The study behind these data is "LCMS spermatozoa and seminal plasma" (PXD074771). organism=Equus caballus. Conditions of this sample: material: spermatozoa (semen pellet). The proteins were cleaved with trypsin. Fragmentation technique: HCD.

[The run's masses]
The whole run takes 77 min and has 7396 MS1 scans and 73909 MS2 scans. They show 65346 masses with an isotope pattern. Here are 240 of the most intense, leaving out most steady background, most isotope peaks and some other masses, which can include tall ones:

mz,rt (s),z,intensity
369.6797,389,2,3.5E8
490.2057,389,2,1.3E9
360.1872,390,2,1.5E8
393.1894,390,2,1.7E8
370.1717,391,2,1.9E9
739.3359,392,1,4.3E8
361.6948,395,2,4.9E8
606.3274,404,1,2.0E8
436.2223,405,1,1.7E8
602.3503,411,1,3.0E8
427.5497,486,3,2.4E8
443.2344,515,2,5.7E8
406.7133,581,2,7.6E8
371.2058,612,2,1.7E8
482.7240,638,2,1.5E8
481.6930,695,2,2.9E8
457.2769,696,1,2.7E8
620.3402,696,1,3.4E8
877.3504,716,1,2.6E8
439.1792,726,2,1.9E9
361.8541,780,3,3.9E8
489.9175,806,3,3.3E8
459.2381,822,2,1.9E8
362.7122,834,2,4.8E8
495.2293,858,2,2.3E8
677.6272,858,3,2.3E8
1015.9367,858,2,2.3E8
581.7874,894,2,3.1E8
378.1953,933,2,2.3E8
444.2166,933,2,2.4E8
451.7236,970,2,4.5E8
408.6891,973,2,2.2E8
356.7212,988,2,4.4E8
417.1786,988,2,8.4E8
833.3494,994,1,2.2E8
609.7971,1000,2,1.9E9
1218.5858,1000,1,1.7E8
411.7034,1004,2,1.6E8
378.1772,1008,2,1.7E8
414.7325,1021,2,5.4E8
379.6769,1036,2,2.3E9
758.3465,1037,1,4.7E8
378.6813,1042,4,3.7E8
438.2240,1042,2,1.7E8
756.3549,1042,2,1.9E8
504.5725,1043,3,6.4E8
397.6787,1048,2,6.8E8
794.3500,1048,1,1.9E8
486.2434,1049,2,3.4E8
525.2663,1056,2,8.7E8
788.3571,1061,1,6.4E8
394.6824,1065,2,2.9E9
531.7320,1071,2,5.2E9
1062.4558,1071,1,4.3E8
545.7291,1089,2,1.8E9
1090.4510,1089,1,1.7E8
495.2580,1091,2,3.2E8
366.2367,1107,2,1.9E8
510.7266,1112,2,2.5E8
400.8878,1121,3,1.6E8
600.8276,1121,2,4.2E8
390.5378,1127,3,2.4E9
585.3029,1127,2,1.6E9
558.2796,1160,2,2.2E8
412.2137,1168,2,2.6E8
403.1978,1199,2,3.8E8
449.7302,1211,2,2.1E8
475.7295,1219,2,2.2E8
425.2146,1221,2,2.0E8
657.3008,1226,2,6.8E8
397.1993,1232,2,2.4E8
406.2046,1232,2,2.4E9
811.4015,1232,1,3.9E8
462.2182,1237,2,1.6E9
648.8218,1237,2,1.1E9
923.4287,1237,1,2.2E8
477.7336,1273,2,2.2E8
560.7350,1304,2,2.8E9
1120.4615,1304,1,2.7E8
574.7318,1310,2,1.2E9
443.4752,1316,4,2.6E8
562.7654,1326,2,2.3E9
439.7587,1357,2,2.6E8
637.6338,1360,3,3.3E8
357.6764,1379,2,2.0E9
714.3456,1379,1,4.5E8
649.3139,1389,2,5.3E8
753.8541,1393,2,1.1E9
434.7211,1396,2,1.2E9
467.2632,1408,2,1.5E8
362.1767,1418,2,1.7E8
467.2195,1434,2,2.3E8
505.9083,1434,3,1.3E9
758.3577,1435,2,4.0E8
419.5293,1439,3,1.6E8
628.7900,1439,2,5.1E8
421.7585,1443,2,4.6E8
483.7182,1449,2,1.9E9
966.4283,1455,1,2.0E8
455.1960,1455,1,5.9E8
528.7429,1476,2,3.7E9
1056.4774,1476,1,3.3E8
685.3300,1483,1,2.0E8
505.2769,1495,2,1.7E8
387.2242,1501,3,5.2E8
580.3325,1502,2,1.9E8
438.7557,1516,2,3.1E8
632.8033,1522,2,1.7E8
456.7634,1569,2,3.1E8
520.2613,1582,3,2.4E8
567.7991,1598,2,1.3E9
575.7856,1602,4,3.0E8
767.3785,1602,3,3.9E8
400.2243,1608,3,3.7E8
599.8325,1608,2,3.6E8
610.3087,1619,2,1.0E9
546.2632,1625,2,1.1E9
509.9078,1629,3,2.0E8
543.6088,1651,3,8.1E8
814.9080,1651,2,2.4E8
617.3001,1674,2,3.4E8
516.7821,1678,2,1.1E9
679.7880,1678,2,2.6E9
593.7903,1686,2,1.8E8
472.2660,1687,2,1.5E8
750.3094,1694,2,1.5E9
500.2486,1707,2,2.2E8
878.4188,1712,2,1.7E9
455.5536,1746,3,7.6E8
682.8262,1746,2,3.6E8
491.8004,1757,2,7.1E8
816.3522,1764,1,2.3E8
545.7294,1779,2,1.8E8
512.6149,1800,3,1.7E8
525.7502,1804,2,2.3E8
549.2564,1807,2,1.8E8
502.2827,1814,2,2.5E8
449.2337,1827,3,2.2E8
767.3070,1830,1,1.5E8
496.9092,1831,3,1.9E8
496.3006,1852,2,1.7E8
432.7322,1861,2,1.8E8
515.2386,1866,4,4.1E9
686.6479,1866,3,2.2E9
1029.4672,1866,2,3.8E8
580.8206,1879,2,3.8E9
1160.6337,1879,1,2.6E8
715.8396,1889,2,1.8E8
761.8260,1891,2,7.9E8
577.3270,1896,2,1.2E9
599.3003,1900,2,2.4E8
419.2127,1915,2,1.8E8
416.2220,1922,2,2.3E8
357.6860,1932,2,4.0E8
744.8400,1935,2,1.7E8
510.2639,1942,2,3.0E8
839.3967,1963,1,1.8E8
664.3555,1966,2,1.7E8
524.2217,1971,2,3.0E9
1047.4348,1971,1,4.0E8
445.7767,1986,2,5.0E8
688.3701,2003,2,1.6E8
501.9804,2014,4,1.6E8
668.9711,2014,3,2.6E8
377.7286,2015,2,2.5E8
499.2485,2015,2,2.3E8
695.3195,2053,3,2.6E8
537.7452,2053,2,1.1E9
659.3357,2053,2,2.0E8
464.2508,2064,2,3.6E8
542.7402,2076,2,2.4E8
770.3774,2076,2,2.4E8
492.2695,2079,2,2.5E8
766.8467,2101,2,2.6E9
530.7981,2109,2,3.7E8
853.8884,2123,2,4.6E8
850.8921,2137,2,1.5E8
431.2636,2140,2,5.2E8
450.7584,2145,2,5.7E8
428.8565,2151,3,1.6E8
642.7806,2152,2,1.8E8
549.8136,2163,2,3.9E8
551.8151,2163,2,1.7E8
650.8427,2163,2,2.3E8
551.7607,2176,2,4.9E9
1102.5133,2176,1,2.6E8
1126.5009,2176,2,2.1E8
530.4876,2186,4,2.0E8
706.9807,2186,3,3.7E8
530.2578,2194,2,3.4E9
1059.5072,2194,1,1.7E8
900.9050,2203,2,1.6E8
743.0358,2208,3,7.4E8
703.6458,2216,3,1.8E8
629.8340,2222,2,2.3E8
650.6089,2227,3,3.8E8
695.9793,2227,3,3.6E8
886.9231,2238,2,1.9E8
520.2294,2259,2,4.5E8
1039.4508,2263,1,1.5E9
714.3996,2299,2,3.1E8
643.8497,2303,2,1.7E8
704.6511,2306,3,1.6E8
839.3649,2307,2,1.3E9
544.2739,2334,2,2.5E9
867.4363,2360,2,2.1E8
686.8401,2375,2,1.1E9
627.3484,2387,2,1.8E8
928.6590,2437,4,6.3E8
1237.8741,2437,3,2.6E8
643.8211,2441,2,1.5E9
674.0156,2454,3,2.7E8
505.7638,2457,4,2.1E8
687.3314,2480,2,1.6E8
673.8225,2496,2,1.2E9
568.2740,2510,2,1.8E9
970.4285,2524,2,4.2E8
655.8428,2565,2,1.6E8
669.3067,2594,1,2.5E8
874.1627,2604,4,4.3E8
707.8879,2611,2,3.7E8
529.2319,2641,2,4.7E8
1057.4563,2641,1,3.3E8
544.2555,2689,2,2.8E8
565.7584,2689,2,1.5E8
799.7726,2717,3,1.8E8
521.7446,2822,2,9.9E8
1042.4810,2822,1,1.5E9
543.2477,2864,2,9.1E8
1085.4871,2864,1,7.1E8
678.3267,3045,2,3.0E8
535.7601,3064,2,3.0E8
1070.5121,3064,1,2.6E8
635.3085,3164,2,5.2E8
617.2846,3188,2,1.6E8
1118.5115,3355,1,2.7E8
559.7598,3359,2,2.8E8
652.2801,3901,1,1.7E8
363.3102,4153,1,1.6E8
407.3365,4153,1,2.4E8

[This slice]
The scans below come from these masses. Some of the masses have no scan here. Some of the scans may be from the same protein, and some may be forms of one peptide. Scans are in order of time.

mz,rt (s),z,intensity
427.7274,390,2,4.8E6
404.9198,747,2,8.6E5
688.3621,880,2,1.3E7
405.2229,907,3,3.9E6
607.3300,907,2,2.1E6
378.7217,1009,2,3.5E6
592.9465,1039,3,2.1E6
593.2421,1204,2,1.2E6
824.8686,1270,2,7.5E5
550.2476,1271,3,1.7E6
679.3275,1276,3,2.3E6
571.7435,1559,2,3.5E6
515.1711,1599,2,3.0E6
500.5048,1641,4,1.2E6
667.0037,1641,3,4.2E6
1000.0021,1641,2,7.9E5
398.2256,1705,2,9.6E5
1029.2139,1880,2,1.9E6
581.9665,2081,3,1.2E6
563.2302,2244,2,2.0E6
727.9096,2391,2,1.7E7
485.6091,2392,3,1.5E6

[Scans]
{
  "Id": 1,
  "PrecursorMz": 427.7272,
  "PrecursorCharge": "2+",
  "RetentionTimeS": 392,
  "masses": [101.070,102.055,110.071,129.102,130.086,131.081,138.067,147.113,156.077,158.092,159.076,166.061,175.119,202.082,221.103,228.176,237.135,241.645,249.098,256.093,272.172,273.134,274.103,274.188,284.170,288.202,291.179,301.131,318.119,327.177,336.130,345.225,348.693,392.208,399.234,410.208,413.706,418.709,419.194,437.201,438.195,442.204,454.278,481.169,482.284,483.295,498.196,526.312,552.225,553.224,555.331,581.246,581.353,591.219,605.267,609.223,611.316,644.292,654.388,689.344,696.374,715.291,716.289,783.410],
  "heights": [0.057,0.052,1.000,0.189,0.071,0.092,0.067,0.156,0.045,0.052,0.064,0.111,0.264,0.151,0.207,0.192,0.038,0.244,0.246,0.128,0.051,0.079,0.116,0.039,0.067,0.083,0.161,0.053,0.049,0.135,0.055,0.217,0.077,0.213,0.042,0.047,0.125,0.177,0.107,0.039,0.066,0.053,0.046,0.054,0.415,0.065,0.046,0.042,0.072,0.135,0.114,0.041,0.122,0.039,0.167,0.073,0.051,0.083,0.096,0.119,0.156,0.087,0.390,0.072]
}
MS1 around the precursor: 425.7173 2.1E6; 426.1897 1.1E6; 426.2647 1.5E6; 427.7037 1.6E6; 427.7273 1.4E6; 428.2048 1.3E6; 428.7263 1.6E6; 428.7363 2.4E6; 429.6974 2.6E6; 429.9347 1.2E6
Assignment: ASDVHAVR [confident]
From: Pyruvate kinase (PKM, A0A5F5PZ03)
What each peak is:
110.071	Imm-H
482.284	y4
175.119	y1
241.645	y4++
345.225	y3
392.208	y7++
291.179	y5++
696.374	y6
256.093	b3-H2O
581.353	y5
274.103	b3
131.081	a2
348.693	y6++
783.410	y7
159.076	b2
158.092	y1-NH3
274.188	y2
237.135	internal VH

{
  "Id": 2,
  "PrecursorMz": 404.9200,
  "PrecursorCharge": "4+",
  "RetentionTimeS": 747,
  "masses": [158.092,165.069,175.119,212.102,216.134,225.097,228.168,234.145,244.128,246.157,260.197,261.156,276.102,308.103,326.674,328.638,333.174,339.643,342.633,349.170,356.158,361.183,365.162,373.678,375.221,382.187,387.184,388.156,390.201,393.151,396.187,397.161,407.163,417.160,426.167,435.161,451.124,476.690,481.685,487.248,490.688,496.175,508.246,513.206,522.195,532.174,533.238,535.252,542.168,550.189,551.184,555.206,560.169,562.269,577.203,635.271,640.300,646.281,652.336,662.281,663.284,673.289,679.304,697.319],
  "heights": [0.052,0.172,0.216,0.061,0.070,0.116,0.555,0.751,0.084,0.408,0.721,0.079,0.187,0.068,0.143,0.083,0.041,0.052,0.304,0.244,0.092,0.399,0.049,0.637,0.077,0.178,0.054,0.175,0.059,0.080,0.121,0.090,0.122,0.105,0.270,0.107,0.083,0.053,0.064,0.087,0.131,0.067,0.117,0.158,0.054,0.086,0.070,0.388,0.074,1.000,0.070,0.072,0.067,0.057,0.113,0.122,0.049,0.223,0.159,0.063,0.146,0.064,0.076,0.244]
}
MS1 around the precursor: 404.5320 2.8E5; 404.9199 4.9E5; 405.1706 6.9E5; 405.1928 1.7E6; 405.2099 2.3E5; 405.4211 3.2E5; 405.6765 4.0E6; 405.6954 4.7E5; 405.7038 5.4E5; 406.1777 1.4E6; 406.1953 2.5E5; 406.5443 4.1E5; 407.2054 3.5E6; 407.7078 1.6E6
Assignment: unidentified

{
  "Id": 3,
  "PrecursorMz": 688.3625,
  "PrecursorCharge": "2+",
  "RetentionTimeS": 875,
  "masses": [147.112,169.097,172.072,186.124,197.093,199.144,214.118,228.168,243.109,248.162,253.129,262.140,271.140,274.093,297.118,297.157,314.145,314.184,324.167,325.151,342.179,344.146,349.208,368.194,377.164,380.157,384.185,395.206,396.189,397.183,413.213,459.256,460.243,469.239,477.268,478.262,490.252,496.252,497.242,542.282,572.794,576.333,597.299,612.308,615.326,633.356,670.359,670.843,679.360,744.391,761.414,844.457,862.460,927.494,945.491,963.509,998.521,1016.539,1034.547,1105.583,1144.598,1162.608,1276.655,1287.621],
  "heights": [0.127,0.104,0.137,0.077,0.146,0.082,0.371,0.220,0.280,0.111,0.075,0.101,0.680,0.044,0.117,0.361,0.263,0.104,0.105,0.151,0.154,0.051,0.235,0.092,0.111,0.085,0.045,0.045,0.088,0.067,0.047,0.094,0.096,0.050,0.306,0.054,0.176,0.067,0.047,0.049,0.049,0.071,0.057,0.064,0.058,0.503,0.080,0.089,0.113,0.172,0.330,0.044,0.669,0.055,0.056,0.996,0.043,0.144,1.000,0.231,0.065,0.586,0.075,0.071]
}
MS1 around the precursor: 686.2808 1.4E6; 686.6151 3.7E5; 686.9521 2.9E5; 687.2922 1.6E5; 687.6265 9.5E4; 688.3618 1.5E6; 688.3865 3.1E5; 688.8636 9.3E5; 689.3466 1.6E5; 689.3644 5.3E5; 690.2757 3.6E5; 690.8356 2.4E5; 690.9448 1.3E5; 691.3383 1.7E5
Assignment: VNGAATTQGVQTTK [confident]
From: Immmunoglobulin lambda light chain variable region (IGL, A0A0A1E981)
What each peak is:
1034.547	y10
963.509	y9
271.140	b3
862.460	y8
1162.608	y12
633.356	y6
214.118	b2
761.414	y7
477.268	y4
243.109	internal NGA
314.145	internal NGAA
349.208	y3
1105.583	y11
744.391	y7-NH3
342.179	b4
325.151	b4-NH3
197.093	b2-NH3
1016.539	y10-H2O
172.072	internal NG
147.112	y1
679.360	precursor-H2O++
248.162	y2
324.167	b4-H2O
314.184	a4
460.243	y4-NH3
459.256	y4-H2O
396.189	b5-NH3
186.124	a2
253.129	b3-H2O
1276.655	y13
576.333	y5
496.252	b6-H2O
1144.598	y12-H2O
597.299	b7-H2O
945.491	y9-H2O
572.794	y12-H2O++
413.213	b5
395.206	b5-H2O
844.457	y8-H2O

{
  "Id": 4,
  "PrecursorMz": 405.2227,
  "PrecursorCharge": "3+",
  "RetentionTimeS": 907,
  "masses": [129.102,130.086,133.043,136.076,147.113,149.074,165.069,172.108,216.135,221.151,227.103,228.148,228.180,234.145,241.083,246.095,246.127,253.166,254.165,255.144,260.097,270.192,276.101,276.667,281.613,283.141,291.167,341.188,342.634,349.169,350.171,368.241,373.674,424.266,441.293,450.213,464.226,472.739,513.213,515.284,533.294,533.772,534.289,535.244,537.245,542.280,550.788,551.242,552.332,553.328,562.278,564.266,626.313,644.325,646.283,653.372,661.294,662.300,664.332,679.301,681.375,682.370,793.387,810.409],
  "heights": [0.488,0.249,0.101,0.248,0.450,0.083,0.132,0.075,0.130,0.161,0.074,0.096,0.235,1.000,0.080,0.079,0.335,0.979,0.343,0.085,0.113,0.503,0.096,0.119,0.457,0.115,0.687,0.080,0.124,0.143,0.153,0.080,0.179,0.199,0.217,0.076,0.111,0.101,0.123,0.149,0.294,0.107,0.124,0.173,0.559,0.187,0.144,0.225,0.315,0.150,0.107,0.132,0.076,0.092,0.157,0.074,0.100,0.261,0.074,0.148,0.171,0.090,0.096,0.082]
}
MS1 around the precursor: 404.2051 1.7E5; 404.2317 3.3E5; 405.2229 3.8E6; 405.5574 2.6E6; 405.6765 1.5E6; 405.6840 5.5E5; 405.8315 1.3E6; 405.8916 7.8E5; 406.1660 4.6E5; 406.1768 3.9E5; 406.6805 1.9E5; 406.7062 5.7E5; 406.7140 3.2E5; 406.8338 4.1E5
Assignment: IRPGQEELGSK [confident]
From: Basigin (A0A3Q2GVR9)
What each peak is:
234.145	y2
253.166	b2-NH3
291.167	y3
270.192	b2
129.102	y1-H2O
147.113	y1
533.294	y5
130.086	y1-NH3
424.266	b4
542.280	y10-NH3++
515.284	y5-H2O
550.788	y10++
216.135	y2-H2O
276.667	b5++
283.141	y8+++
464.226	y9-NH3++
472.739	y9++
793.387	b7-NH3
644.325	y6-H2O
810.409	b7
341.188	b6++

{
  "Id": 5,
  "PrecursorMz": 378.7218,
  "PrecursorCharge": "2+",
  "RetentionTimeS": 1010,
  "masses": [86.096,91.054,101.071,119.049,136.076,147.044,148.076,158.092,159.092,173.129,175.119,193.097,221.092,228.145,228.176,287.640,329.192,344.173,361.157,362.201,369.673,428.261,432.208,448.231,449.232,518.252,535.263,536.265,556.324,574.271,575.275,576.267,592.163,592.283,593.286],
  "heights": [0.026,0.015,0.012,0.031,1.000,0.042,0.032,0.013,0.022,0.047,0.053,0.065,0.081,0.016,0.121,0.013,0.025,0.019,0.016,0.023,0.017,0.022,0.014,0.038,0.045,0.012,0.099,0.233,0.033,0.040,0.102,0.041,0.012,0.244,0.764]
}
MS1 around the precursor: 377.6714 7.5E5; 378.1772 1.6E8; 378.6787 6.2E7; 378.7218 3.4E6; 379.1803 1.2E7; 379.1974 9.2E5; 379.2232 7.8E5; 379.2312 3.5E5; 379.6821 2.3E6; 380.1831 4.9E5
Assignment: SLQVGPR [fairly confident]
From: Pyruvate kinase (PKM, A0A5F5PZ03)
What each peak is:
175.119	y1
173.129	a2
556.324	y5
86.096	Imm-L/I
329.192	y3
428.261	y4
158.092	y1-NH3
101.071	Imm-Q

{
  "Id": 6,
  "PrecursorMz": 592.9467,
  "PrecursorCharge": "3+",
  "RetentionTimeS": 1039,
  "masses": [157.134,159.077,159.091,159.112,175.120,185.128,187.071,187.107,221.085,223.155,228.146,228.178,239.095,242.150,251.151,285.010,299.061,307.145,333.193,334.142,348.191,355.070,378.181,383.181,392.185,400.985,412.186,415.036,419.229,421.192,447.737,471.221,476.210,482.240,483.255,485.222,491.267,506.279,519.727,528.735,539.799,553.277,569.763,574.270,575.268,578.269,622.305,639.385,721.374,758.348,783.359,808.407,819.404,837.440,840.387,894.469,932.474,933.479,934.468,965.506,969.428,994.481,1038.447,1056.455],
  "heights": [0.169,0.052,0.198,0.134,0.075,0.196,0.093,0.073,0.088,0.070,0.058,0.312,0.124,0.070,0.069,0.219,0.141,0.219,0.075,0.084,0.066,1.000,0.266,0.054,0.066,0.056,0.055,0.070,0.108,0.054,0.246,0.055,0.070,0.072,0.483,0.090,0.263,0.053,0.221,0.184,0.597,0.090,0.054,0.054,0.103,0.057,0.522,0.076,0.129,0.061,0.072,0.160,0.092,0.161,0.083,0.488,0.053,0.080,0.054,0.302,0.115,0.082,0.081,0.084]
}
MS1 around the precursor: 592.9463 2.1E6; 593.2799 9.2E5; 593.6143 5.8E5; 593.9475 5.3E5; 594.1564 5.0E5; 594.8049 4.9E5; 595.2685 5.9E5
Assignment: KSEHATEGESVMLAC(cam)K [confident]
From: Basigin (A0A3Q2GVR9)
What each peak is:
622.305	y5
378.181	y3
491.267	y4
519.727	b10-H2O++
307.145	y2
528.735	b10++
808.407	y7
721.374	y6
969.428	b9
553.277	b5
485.222	b9++
1056.455	b10
840.387	b8
994.481	y9
1038.447	b10-H2O
783.359	b7
482.240	b4
476.210	b9-H2O++
392.185	b7++
578.269	b11++
412.186	b8-NH3++
383.181	b7-H2O++
569.763	b11-NH3++

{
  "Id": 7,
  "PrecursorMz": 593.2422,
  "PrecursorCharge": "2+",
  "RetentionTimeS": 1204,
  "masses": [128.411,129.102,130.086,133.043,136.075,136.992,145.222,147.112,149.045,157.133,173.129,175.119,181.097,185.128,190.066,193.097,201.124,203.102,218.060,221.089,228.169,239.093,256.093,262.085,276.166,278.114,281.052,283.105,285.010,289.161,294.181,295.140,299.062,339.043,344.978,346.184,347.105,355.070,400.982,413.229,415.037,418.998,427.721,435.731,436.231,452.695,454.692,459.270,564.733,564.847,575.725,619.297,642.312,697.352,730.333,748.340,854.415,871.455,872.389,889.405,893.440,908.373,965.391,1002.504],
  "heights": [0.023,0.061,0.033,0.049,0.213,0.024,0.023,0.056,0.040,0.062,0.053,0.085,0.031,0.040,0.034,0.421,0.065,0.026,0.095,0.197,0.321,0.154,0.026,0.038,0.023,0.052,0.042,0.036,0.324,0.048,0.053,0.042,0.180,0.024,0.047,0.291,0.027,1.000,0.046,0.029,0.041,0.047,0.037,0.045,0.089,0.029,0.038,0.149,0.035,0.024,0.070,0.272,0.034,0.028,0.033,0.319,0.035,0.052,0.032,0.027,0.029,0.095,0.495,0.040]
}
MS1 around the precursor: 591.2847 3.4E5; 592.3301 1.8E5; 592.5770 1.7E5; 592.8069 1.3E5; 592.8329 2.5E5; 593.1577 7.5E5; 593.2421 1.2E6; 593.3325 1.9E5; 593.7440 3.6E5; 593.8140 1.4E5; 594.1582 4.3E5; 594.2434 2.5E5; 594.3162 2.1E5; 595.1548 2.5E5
Assignment: GYGC(cam)EC(cam)LGGGR [confident]
From: 14 kDa phosphohistidine phosphatase (MAMDC4, F6S9L8)
What each peak is:
965.391	y9
193.097	a2
748.340	y7
346.184	y4
619.297	y6
136.075	Imm-Y
221.089	b2
459.270	y5
218.060	internal GC(cam)
908.373	y8
175.119	y1
278.114	b3
133.043	Imm-C(cam)
289.161	y3
454.692	y8++
564.733	y10++
190.066	internal GC(cam)-CO
730.333	y7-H2O
347.105	internal GC(cam)E

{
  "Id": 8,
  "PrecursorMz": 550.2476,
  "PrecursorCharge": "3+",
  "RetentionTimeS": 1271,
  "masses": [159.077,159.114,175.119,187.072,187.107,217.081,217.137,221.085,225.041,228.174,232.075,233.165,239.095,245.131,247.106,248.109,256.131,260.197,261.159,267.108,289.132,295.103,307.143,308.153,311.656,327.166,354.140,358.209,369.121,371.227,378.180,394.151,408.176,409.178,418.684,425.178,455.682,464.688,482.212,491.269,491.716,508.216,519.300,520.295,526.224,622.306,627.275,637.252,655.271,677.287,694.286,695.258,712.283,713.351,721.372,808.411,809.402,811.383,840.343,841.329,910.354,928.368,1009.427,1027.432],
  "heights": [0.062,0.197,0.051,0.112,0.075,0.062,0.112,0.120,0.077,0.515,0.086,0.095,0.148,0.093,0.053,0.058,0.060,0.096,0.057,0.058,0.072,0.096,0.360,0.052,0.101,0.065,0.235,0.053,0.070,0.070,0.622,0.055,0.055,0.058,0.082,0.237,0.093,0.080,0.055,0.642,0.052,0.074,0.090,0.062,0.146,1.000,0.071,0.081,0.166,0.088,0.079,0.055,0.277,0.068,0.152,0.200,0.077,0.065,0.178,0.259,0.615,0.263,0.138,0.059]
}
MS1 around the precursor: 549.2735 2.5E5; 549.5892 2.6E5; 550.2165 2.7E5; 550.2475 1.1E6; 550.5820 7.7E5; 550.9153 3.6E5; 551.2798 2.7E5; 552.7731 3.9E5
Relative to scan 6, this peptide measures about 128.10 Da lighter. The peaks in common include that scan's y2, y3, y4, y5, y6 and y7. Moved by the same mass: scan 6's b4 to 354.140 (b3 here), b5 to 425.178 (b4 here), b7 to 655.271 (b6 here), b8 to 712.283 (b7 here), b9 to 841.329 (b8 here).
Assignment: SEHATEGESVMLAC(cam)K [confident]
From: Basigin (A0A3Q2GVR9)
What each peak is:
622.306	y5
491.269	y4
378.180	y3
910.354	b9-H2O
307.143	y2
712.283	b7
928.368	b9
841.329	b8
425.178	b4
354.140	b3
808.411	y7
159.114	internal SV-CO
655.271	b6
721.372	y6
526.224	b5
1009.427	b10-H2O
217.137	internal ML-CO
187.072	internal EG
311.656	y5++
245.131	internal ML
455.682	b9-H2O++
232.075	internal AC(cam)
637.252	b6-H2O
464.688	b9++
694.286	b7-H2O
187.107	internal SV
508.216	b5-H2O
289.132	y2-H2O
627.275	b12-H2O++
159.077	internal EG-CO
217.081	b2
1027.432	b10
267.108	internal EH

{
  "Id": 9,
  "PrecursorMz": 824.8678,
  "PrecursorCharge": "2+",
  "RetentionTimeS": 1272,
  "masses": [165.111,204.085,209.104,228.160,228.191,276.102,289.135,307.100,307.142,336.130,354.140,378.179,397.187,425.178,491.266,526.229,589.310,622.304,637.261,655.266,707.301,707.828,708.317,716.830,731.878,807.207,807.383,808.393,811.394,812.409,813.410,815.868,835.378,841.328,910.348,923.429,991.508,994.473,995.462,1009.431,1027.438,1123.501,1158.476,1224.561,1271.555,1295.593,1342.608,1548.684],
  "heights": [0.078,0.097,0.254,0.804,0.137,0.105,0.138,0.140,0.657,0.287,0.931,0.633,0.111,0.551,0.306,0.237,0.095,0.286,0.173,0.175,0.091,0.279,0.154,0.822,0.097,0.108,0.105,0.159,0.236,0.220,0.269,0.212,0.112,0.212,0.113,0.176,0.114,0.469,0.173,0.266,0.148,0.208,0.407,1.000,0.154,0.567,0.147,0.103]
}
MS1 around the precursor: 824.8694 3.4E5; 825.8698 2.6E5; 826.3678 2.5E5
The same neutral mass as scan 8, in a different charge state and at about the same time. The peaks in common include that scan's b6, b8, b10, y2, y3, y4, y5 and y7.
Assignment: SEHATEGESVMLAC(cam)K [confident]
From: Basigin (A0A3Q2GVR9)
What each peak is:
1224.561	y11
354.140	b3
716.830	y13++
307.142	y2
378.179	y3
1295.593	y12
425.178	b4
994.473	y9
1158.476	b11
491.266	y4
336.130	b3-H2O
622.304	y5
707.828	y13-H2O++
1009.431	b10-H2O
209.104	internal HA
526.229	b5
815.868	precursor-H2O++
841.328	b8
1123.501	y10
655.266	b6
637.261	b6-H2O
808.393	y7
708.317	y13-NH3++
1271.555	b12
1027.438	b10
1342.608	b13
910.348	b9-H2O

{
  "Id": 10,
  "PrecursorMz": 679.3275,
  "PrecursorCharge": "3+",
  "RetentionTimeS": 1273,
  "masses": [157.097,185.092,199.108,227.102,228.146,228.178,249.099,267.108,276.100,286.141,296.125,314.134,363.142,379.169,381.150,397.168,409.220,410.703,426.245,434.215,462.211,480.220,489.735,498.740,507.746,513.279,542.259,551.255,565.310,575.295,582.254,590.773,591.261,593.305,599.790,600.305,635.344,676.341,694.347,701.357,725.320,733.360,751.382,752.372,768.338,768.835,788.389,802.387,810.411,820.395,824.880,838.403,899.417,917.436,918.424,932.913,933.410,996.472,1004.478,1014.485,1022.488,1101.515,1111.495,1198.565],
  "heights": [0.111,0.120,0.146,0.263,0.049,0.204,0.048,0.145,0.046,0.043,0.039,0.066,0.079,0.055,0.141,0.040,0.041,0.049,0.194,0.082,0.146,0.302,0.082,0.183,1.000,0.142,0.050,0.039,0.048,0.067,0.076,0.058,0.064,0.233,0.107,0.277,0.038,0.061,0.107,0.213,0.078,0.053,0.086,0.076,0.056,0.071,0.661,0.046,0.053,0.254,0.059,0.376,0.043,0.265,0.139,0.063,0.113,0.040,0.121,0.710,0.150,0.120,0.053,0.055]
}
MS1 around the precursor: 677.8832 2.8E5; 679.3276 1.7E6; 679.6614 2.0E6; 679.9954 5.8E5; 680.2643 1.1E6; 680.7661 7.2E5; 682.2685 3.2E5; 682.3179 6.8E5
Assignment: EHNVITGSPSPESTSSPGPR [confident]
From: Pyruvate kinase (PKM, A0A5F5PZ03)
What each peak is:
507.746	y10++
1014.485	y10
788.389	y8
838.403	b8
480.220	b4
600.305	y6
917.436	y9
227.102	internal PE
820.395	b8-H2O
593.305	b5
701.357	y7
426.245	y4
498.740	y10-H2O++
1022.488	b10
462.211	b4-H2O
199.108	internal PE-CO
267.108	b2
513.279	y5
381.150	b3
918.424	b9-NH3
1004.478	b10-H2O
185.092	internal SP
1101.515	y11
157.097	internal SP-CO
694.347	b6
599.790	y12++
751.382	b7
363.142	b3-H2O
575.295	b5-H2O
314.134	internal SPE
676.341	b6-H2O
1198.565	y12
810.411	a8
733.360	b7-H2O
542.259	y11-H2O++
410.703	b8-H2O++
249.099	b2-H2O
565.310	a5
899.417	y9-H2O
409.220	y4-NH3
996.472	y10-H2O
551.255	y11++
296.125	internal SPE-H2O

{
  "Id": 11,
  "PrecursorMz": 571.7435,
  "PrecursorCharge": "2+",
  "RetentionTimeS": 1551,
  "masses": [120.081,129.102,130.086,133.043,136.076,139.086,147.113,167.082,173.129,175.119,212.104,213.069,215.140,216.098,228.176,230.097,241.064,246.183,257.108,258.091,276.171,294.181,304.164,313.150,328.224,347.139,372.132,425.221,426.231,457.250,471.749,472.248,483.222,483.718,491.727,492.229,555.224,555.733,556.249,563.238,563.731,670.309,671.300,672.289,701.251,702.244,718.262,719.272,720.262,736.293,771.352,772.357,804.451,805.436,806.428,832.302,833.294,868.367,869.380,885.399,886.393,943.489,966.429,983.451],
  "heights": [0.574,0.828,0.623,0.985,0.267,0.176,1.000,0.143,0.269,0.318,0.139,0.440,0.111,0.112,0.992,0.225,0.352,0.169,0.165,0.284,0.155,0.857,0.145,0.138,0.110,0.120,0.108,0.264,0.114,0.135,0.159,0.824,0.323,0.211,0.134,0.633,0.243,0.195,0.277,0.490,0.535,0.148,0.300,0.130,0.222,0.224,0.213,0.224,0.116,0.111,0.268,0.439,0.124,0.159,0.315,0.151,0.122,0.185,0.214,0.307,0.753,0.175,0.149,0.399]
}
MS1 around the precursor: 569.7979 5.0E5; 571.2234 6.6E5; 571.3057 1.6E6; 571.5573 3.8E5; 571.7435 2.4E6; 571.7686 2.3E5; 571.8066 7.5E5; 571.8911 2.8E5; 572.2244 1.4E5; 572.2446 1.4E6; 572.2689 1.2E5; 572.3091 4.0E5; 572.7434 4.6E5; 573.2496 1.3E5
Assignment: C(cam)PNTNMMFK [confident]
From: Lymphocyte antigen 6 family member L (LY6L, A0A5F5PF29)
What each peak is:
147.113	y1
133.043	a1
294.181	y2
129.102	y1-H2O
130.086	y1-NH3
120.081	Imm-F
885.399	y7
258.091	b2
771.352	y6
425.221	y3
230.097	a2
718.262	b6
868.367	y7-NH3
276.171	y2-H2O
670.309	y5
313.150	internal PNT
491.727	y8++
347.139	internal TNM
372.132	b3

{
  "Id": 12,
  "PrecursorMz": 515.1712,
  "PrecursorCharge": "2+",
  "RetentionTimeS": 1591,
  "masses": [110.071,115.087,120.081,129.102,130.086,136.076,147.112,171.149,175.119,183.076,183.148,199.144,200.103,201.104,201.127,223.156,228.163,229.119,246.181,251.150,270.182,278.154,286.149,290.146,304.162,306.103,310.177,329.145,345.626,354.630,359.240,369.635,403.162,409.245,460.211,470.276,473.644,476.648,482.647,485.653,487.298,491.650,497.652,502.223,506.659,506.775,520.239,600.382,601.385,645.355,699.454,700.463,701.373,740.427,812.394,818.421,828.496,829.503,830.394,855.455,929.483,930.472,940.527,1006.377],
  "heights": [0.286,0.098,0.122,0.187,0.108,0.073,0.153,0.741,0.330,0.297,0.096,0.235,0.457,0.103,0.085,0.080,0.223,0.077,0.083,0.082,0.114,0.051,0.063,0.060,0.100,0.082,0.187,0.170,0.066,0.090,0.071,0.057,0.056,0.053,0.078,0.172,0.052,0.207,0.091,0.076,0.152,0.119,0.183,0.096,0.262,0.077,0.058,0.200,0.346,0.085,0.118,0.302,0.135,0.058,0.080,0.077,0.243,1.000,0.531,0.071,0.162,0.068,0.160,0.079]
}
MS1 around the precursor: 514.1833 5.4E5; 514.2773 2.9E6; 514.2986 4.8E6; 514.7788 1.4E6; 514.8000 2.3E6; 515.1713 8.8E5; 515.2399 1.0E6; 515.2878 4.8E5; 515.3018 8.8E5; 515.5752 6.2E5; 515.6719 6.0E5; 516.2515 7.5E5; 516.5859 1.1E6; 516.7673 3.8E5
Assignment: no confident match
A peptide near this m/z would explain some peaks: AQEVLQAIR [z=2] - y1 175.119, b2 200.103, b3 329.145, y3 359.240, y4 487.298, y5 600.382, y6 699.454, y7 828.496

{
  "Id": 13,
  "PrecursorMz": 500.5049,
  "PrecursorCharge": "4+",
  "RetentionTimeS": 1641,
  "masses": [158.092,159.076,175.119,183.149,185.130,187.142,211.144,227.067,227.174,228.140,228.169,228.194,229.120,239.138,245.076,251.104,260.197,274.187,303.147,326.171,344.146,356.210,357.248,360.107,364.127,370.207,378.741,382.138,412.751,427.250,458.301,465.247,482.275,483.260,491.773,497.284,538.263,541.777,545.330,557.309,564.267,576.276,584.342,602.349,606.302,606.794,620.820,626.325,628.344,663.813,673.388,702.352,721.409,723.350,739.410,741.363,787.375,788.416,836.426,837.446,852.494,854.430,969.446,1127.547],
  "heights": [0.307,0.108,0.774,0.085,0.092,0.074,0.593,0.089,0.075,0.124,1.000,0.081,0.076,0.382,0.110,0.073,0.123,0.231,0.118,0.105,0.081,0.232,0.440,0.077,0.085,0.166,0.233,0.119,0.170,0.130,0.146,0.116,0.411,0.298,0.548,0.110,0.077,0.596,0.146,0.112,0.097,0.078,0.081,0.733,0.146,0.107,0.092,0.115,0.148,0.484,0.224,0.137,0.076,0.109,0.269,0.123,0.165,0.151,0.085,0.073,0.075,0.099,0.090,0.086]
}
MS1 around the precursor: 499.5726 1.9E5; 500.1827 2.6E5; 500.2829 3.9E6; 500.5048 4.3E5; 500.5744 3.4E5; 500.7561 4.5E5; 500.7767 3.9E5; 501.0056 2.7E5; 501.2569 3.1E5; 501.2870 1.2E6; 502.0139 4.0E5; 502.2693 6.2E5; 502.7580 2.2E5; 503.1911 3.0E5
Assignment: RKPDEILDDEDAGSTPLK [confident]
From: Basigin (A0A3Q2GVR9)
What each peak is:
602.349	y6
541.777	b9++
663.813	b11++
357.248	y3
739.410	b6
673.388	y7
370.207	b6++
788.416	y8
545.330	y5
458.301	y4
606.302	b10++
260.197	y2
626.325	b5
497.284	b4
344.146	internal LDD
584.342	y6-H2O
852.494	b7

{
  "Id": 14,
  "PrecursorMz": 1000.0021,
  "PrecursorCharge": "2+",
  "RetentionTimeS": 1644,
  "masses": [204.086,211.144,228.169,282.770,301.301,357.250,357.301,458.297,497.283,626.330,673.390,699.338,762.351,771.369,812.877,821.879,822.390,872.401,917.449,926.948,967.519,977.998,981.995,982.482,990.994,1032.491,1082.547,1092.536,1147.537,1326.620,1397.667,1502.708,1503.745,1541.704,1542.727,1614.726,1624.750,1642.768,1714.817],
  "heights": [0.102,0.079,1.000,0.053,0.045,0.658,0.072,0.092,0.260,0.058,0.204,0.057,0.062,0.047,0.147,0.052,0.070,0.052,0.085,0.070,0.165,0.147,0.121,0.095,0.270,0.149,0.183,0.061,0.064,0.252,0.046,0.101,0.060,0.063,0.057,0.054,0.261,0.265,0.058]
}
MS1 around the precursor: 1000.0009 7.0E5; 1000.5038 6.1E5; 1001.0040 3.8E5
Same neutral mass as scan 13, in a different charge state and at about the same time. Recurring here: scan 13's b4, b5, y3, y4 and y7.
Assignment: RKPDEILDDEDAGSTPLK [confident]
From: Basigin (A0A3Q2GVR9)
What each peak is:
357.250	y3
990.994	precursor-H2O++
1642.768	b15
1624.750	b15-H2O
497.283	b4
1326.620	b11
673.390	y7
1082.547	b9
967.519	b8
1032.491	y10
812.877	b15-H2O++
1502.708	y14
458.297	y4
917.449	y9
211.144	internal PL
926.948	b17++
1541.704	b14
762.351	b14-H2O++
626.330	b5
1714.817	y16
699.338	b12++
821.879	b15++
771.369	b14++
1397.667	b12

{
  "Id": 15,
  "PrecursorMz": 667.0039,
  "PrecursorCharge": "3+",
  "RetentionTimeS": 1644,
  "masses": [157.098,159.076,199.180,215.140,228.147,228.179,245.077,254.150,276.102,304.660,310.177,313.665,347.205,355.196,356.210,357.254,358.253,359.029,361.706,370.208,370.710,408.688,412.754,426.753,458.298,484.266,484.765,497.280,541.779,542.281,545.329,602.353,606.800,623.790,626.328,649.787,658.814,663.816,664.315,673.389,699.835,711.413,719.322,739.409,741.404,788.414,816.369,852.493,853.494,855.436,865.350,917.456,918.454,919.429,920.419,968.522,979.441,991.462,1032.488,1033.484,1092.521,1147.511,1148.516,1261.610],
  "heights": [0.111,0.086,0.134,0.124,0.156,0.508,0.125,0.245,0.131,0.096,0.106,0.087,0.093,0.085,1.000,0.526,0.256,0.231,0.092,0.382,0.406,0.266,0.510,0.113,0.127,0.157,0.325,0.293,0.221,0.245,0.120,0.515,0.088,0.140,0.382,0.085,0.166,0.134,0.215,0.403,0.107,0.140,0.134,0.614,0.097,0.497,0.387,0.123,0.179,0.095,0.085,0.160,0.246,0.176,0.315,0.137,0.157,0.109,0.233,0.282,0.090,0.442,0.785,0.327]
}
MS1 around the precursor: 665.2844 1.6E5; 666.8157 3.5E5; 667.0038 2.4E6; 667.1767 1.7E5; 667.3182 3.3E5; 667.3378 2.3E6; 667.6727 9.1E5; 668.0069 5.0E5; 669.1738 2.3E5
The same neutral mass as scan 14, at another charge and at about the same time. Recurring here: scan 14's b4, b5, y3, y4, y7, y9 and y10.
Assignment: RKPDEILDDEDAGSTPLK [confident]
From: Basigin (A0A3Q2GVR9)
What each peak is:
739.409	b6
357.254	y3
602.353	y6
788.414	y8
1147.511	y11
673.389	y7
370.208	b6++
626.328	b5
497.280	b4
1033.484	y10 isotope
542.281	b9++ isotope
1032.488	y10
541.779	b9++
664.315	b11++ isotope
917.456	y9
484.266	b8++
711.413	a6
719.322	b13-NH3++
663.816	b11++
458.298	y4
852.493	b7
545.329	y5
426.753	b7++
304.660	b5-H2O++
313.665	b5++

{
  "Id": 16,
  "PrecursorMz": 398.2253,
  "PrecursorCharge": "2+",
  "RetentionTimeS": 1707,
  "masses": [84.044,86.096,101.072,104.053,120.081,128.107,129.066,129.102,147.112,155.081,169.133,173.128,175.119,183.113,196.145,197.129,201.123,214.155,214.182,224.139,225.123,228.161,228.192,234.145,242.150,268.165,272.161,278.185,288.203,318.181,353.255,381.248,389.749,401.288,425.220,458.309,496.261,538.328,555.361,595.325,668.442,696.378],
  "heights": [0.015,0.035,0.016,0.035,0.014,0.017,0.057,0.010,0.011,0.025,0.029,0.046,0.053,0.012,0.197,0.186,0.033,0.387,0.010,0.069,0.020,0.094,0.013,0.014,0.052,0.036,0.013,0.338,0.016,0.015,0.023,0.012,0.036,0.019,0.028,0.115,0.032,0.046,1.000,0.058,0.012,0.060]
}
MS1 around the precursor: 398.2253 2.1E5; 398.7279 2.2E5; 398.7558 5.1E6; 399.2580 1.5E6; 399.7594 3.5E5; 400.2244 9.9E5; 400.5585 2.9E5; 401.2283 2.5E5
Assignment: VTVAFMK [fairly confident]
From: Serine/threonine-protein phosphatase (PPP5C, F6RXJ7)
What each peak is:
696.378	y6
595.325	y5
173.128	a2
104.053	Imm-M
201.123	b2
496.261	y4
425.220	y3
120.081	Imm-F
183.113	b2-H2O
147.112	y1
129.102	y1-H2O

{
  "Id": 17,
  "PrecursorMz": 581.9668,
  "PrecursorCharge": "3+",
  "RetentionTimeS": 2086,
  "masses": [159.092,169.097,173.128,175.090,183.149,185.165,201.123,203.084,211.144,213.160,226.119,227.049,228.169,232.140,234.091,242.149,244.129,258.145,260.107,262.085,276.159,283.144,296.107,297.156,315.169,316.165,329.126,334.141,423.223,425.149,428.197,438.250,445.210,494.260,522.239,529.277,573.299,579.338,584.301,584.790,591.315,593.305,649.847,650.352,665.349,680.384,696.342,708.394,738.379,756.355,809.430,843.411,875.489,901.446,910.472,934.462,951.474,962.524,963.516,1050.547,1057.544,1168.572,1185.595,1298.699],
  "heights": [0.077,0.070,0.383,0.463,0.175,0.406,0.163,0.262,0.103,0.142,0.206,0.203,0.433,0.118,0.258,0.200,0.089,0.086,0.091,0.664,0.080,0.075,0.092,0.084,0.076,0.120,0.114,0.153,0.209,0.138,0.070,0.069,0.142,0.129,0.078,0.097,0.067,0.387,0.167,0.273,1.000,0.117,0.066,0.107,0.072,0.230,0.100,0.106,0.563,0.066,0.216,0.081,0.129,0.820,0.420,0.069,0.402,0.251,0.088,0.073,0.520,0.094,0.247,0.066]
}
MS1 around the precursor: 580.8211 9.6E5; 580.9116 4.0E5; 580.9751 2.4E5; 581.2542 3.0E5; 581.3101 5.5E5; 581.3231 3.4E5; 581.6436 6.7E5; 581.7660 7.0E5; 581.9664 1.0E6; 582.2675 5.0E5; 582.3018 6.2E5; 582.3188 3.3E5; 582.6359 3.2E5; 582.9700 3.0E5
Assignment: MAGSVIQFTETPHLGR [confident]
From: Beta-galactosidase (GLB1L2, A0A3Q2HW33)
What each peak is:
1057.544	y9
175.090	a2
910.472	y8
579.338	y5
584.790	y10-NH3++
203.084	b2
1185.595	y10
680.384	y6
809.430	y7
226.119	internal GSV-H2O
584.301	y10-H2O++
232.140	y2
593.305	y10++
329.126	b4-H2O
529.277	y9++
1168.572	y10-NH3
260.107	b3
244.129	internal GSV
315.169	internal AGSV
428.197	b5-H2O
1298.699	y11
649.847	y11++
Likely also present: TC(cam)YFPAFEK [z=2] - b2 262.085, y3 423.223, b3 425.149, y4 494.260, y5 591.315, y6 738.379, y7 901.446

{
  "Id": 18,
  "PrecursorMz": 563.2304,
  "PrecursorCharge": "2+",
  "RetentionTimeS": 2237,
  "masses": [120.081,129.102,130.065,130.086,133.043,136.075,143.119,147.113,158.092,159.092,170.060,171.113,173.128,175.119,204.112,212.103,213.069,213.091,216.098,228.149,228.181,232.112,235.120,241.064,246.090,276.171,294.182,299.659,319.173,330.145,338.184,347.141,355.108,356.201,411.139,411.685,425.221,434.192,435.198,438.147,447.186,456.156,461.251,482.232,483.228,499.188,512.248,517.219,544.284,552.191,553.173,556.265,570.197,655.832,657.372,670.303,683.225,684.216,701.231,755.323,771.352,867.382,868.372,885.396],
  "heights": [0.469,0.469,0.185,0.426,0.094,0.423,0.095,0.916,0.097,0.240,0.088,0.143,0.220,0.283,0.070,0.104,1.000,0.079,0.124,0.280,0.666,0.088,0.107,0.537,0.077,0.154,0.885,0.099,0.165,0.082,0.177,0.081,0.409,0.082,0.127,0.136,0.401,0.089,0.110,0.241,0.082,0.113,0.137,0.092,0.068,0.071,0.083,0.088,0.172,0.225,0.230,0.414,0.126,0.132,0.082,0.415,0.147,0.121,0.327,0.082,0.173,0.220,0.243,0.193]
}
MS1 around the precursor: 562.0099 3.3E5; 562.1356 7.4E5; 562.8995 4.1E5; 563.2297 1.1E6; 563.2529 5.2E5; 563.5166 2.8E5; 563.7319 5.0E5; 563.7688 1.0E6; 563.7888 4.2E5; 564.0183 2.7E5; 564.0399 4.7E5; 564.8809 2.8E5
Against scan 11, the neutral mass is about 17.03 Da lighter. Shared peaks include that scan's y1, y2, y3, y5, y6 and y7. Moved by the same mass: that scan's b2 to 241.064, b3 to 355.108, b6 to 701.231.
Assignment: C(pyrocam)PNTNMMFK [leaning]
From: Lymphocyte antigen 6 family member L (LY6L, A0A5F5PF29), if the peptide is right
What each peak is:
213.069	a2
147.113	y1
294.182	y2
241.064	b2
120.081	Imm-F
129.102	y1-H2O
130.086	y1-NH3
670.303	y5
556.265	y4
355.108	b3
425.221	y3
701.231	b6
868.372	y7-NH3
438.147	b4-H2O
553.173	b5-NH3
552.191	b5-H2O
867.382	y7-H2O
885.396	y7
771.352	y6
276.171	y2-H2O
683.225	b6-H2O
570.197	b5
216.098	internal NT
684.216	b6-NH3
456.156	b4
212.103	internal PN
434.192	y7-H2O++
246.090	internal NM

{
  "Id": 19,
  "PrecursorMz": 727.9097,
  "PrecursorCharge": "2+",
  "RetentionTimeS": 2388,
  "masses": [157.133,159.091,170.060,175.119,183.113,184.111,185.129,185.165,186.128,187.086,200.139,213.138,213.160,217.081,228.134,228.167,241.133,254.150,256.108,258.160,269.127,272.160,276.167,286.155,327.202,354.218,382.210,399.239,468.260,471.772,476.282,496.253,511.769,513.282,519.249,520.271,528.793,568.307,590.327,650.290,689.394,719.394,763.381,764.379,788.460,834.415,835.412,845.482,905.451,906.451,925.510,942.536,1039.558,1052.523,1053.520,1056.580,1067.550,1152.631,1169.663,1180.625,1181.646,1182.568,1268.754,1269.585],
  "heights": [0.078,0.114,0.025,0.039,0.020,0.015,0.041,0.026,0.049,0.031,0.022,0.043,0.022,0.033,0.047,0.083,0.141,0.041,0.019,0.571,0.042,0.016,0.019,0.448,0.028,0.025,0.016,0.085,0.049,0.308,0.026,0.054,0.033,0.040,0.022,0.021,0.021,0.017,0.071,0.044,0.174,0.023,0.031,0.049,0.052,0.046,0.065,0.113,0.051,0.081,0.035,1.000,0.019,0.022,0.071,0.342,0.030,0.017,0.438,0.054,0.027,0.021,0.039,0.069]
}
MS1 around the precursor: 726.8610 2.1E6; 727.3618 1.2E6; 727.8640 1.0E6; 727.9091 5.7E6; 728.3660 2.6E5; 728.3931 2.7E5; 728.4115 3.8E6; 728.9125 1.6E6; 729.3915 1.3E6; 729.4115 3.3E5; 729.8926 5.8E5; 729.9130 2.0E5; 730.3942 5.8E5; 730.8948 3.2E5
Assignment: WVLNPGVVNSITR [confident]
From: Lymphocyte antigen 6 family member L (LY6L, A0A5F5PF29)
What each peak is:
942.536	y9
258.160	a2
286.155	b2
1169.663	y11
1056.580	y10
471.772	y9++
689.394	y6
159.091	Imm-W
845.482	y8
399.239	b3
590.327	y5
496.253	b4-NH3
788.460	y7
228.134	internal LN
254.150	internal PGV
513.282	b4
175.119	y1
925.510	y9-NH3
327.202	internal VLN
476.282	y4
185.165	internal VL-CO
719.394	precursor-NH3++
213.160	internal VL
200.139	internal LN-CO
528.793	y10++
276.167	y2
1039.558	y10-NH3
1152.631	y11-NH3
382.210	internal LNPG
Likely also present: ALSEFAALMNTER [z=2] - b2 185.129, b3 272.160, y4 519.249, y5 650.290, y6 763.381, y7 834.415, y8 905.451, y9 1052.523

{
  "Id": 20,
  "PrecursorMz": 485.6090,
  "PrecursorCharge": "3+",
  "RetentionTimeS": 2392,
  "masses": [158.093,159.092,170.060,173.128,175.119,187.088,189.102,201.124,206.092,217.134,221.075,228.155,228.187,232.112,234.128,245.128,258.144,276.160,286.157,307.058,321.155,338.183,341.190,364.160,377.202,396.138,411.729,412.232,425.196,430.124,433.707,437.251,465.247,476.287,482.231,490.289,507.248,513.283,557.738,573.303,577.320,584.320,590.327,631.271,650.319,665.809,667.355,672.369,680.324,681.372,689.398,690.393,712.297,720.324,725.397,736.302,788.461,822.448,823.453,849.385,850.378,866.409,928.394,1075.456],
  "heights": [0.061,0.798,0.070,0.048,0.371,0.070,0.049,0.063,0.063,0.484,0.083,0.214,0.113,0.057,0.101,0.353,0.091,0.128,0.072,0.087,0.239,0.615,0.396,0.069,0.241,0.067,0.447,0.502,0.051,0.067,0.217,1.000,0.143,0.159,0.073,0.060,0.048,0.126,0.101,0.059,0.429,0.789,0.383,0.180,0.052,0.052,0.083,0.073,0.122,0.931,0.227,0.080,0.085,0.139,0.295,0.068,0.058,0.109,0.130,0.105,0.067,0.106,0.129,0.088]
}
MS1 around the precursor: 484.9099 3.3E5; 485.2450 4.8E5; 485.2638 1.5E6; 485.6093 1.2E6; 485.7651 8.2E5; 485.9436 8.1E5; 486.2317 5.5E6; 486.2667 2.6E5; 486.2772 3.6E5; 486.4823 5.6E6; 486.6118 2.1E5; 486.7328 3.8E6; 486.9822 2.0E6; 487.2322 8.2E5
Same neutral mass as scan 19, at another charge and at about the same time. Shared peaks include scan 19's b2, b4, y1, y4, y5, y6 and y7.
Assignment: WVLNPGVVNSITR [confident]
From: Lymphocyte antigen 6 family member L (LY6L, A0A5F5PF29)
What each peak is:
159.092	Imm-W
590.327	y5
175.119	y1
689.398	y6
476.287	y4
513.283	b4
667.355	b6
672.369	y6-NH3
286.157	b2
158.093	y1-NH3
573.303	y5-NH3
788.461	y7
650.319	b6-NH3

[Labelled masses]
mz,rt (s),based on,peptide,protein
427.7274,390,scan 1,ASDVHAVR,PKM
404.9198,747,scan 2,not assigned,-
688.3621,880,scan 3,VNGAATTQGVQTTK,IGL
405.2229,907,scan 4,IRPGQEELGSK,Basigin (A0A3Q2GVR9)
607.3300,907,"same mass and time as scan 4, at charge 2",IRPGQEELGSK,Basigin (A0A3Q2GVR9)
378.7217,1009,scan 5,SLQVGPR,PKM
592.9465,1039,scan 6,KSEHATEGESVMLAC(cam)K,Basigin (A0A3Q2GVR9)
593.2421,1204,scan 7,GYGC(cam)EC(cam)LGGGR,MAMDC4
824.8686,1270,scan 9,SEHATEGESVMLAC(cam)K,Basigin (A0A3Q2GVR9)
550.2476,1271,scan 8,SEHATEGESVMLAC(cam)K,Basigin (A0A3Q2GVR9)
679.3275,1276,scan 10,EHNVITGSPSPESTSSPGPR,PKM
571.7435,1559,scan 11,C(cam)PNTNMMFK,LY6L
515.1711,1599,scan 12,not assigned,-
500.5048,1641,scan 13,RKPDEILDDEDAGSTPLK,Basigin (A0A3Q2GVR9)
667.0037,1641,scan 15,RKPDEILDDEDAGSTPLK,Basigin (A0A3Q2GVR9)
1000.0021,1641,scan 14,RKPDEILDDEDAGSTPLK,Basigin (A0A3Q2GVR9)
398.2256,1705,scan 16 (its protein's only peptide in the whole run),VTVAFMK,PPP5C (rests on one peptide)
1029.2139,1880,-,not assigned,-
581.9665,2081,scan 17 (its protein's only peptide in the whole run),MAGSVIQFTETPHLGR,GLB1L2 (rests on one peptide)
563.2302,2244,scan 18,C(pyrocam)PNTNMMFK (uncertain),"LY6L, if the peptide is right"
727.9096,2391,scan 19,WVLNPGVVNSITR,LY6L
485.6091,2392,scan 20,WVLNPGVVNSITR,LY6L

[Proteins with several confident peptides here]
- Scans 1, 5 and 10: 3 peptides of Pyruvate kinase (PKM, A0A5F5PZ03). These scans cover residues 29-35, 43-62 and 314-321 of its 597 residues.
- Scans 4, 6, 8, 9, 13, 14 and 15: 4 peptides of Basigin (A0A3Q2GVR9). These scans cover residues 48-58, 136-151 and 257-274 of its 293 residues.
- Scans 11, 19 and 20: 2 peptides of Lymphocyte antigen 6 family member L (LY6L, A0A5F5PF29). These scans cover residues 78-99 of its 137 residues. Scan 18 may belong here too.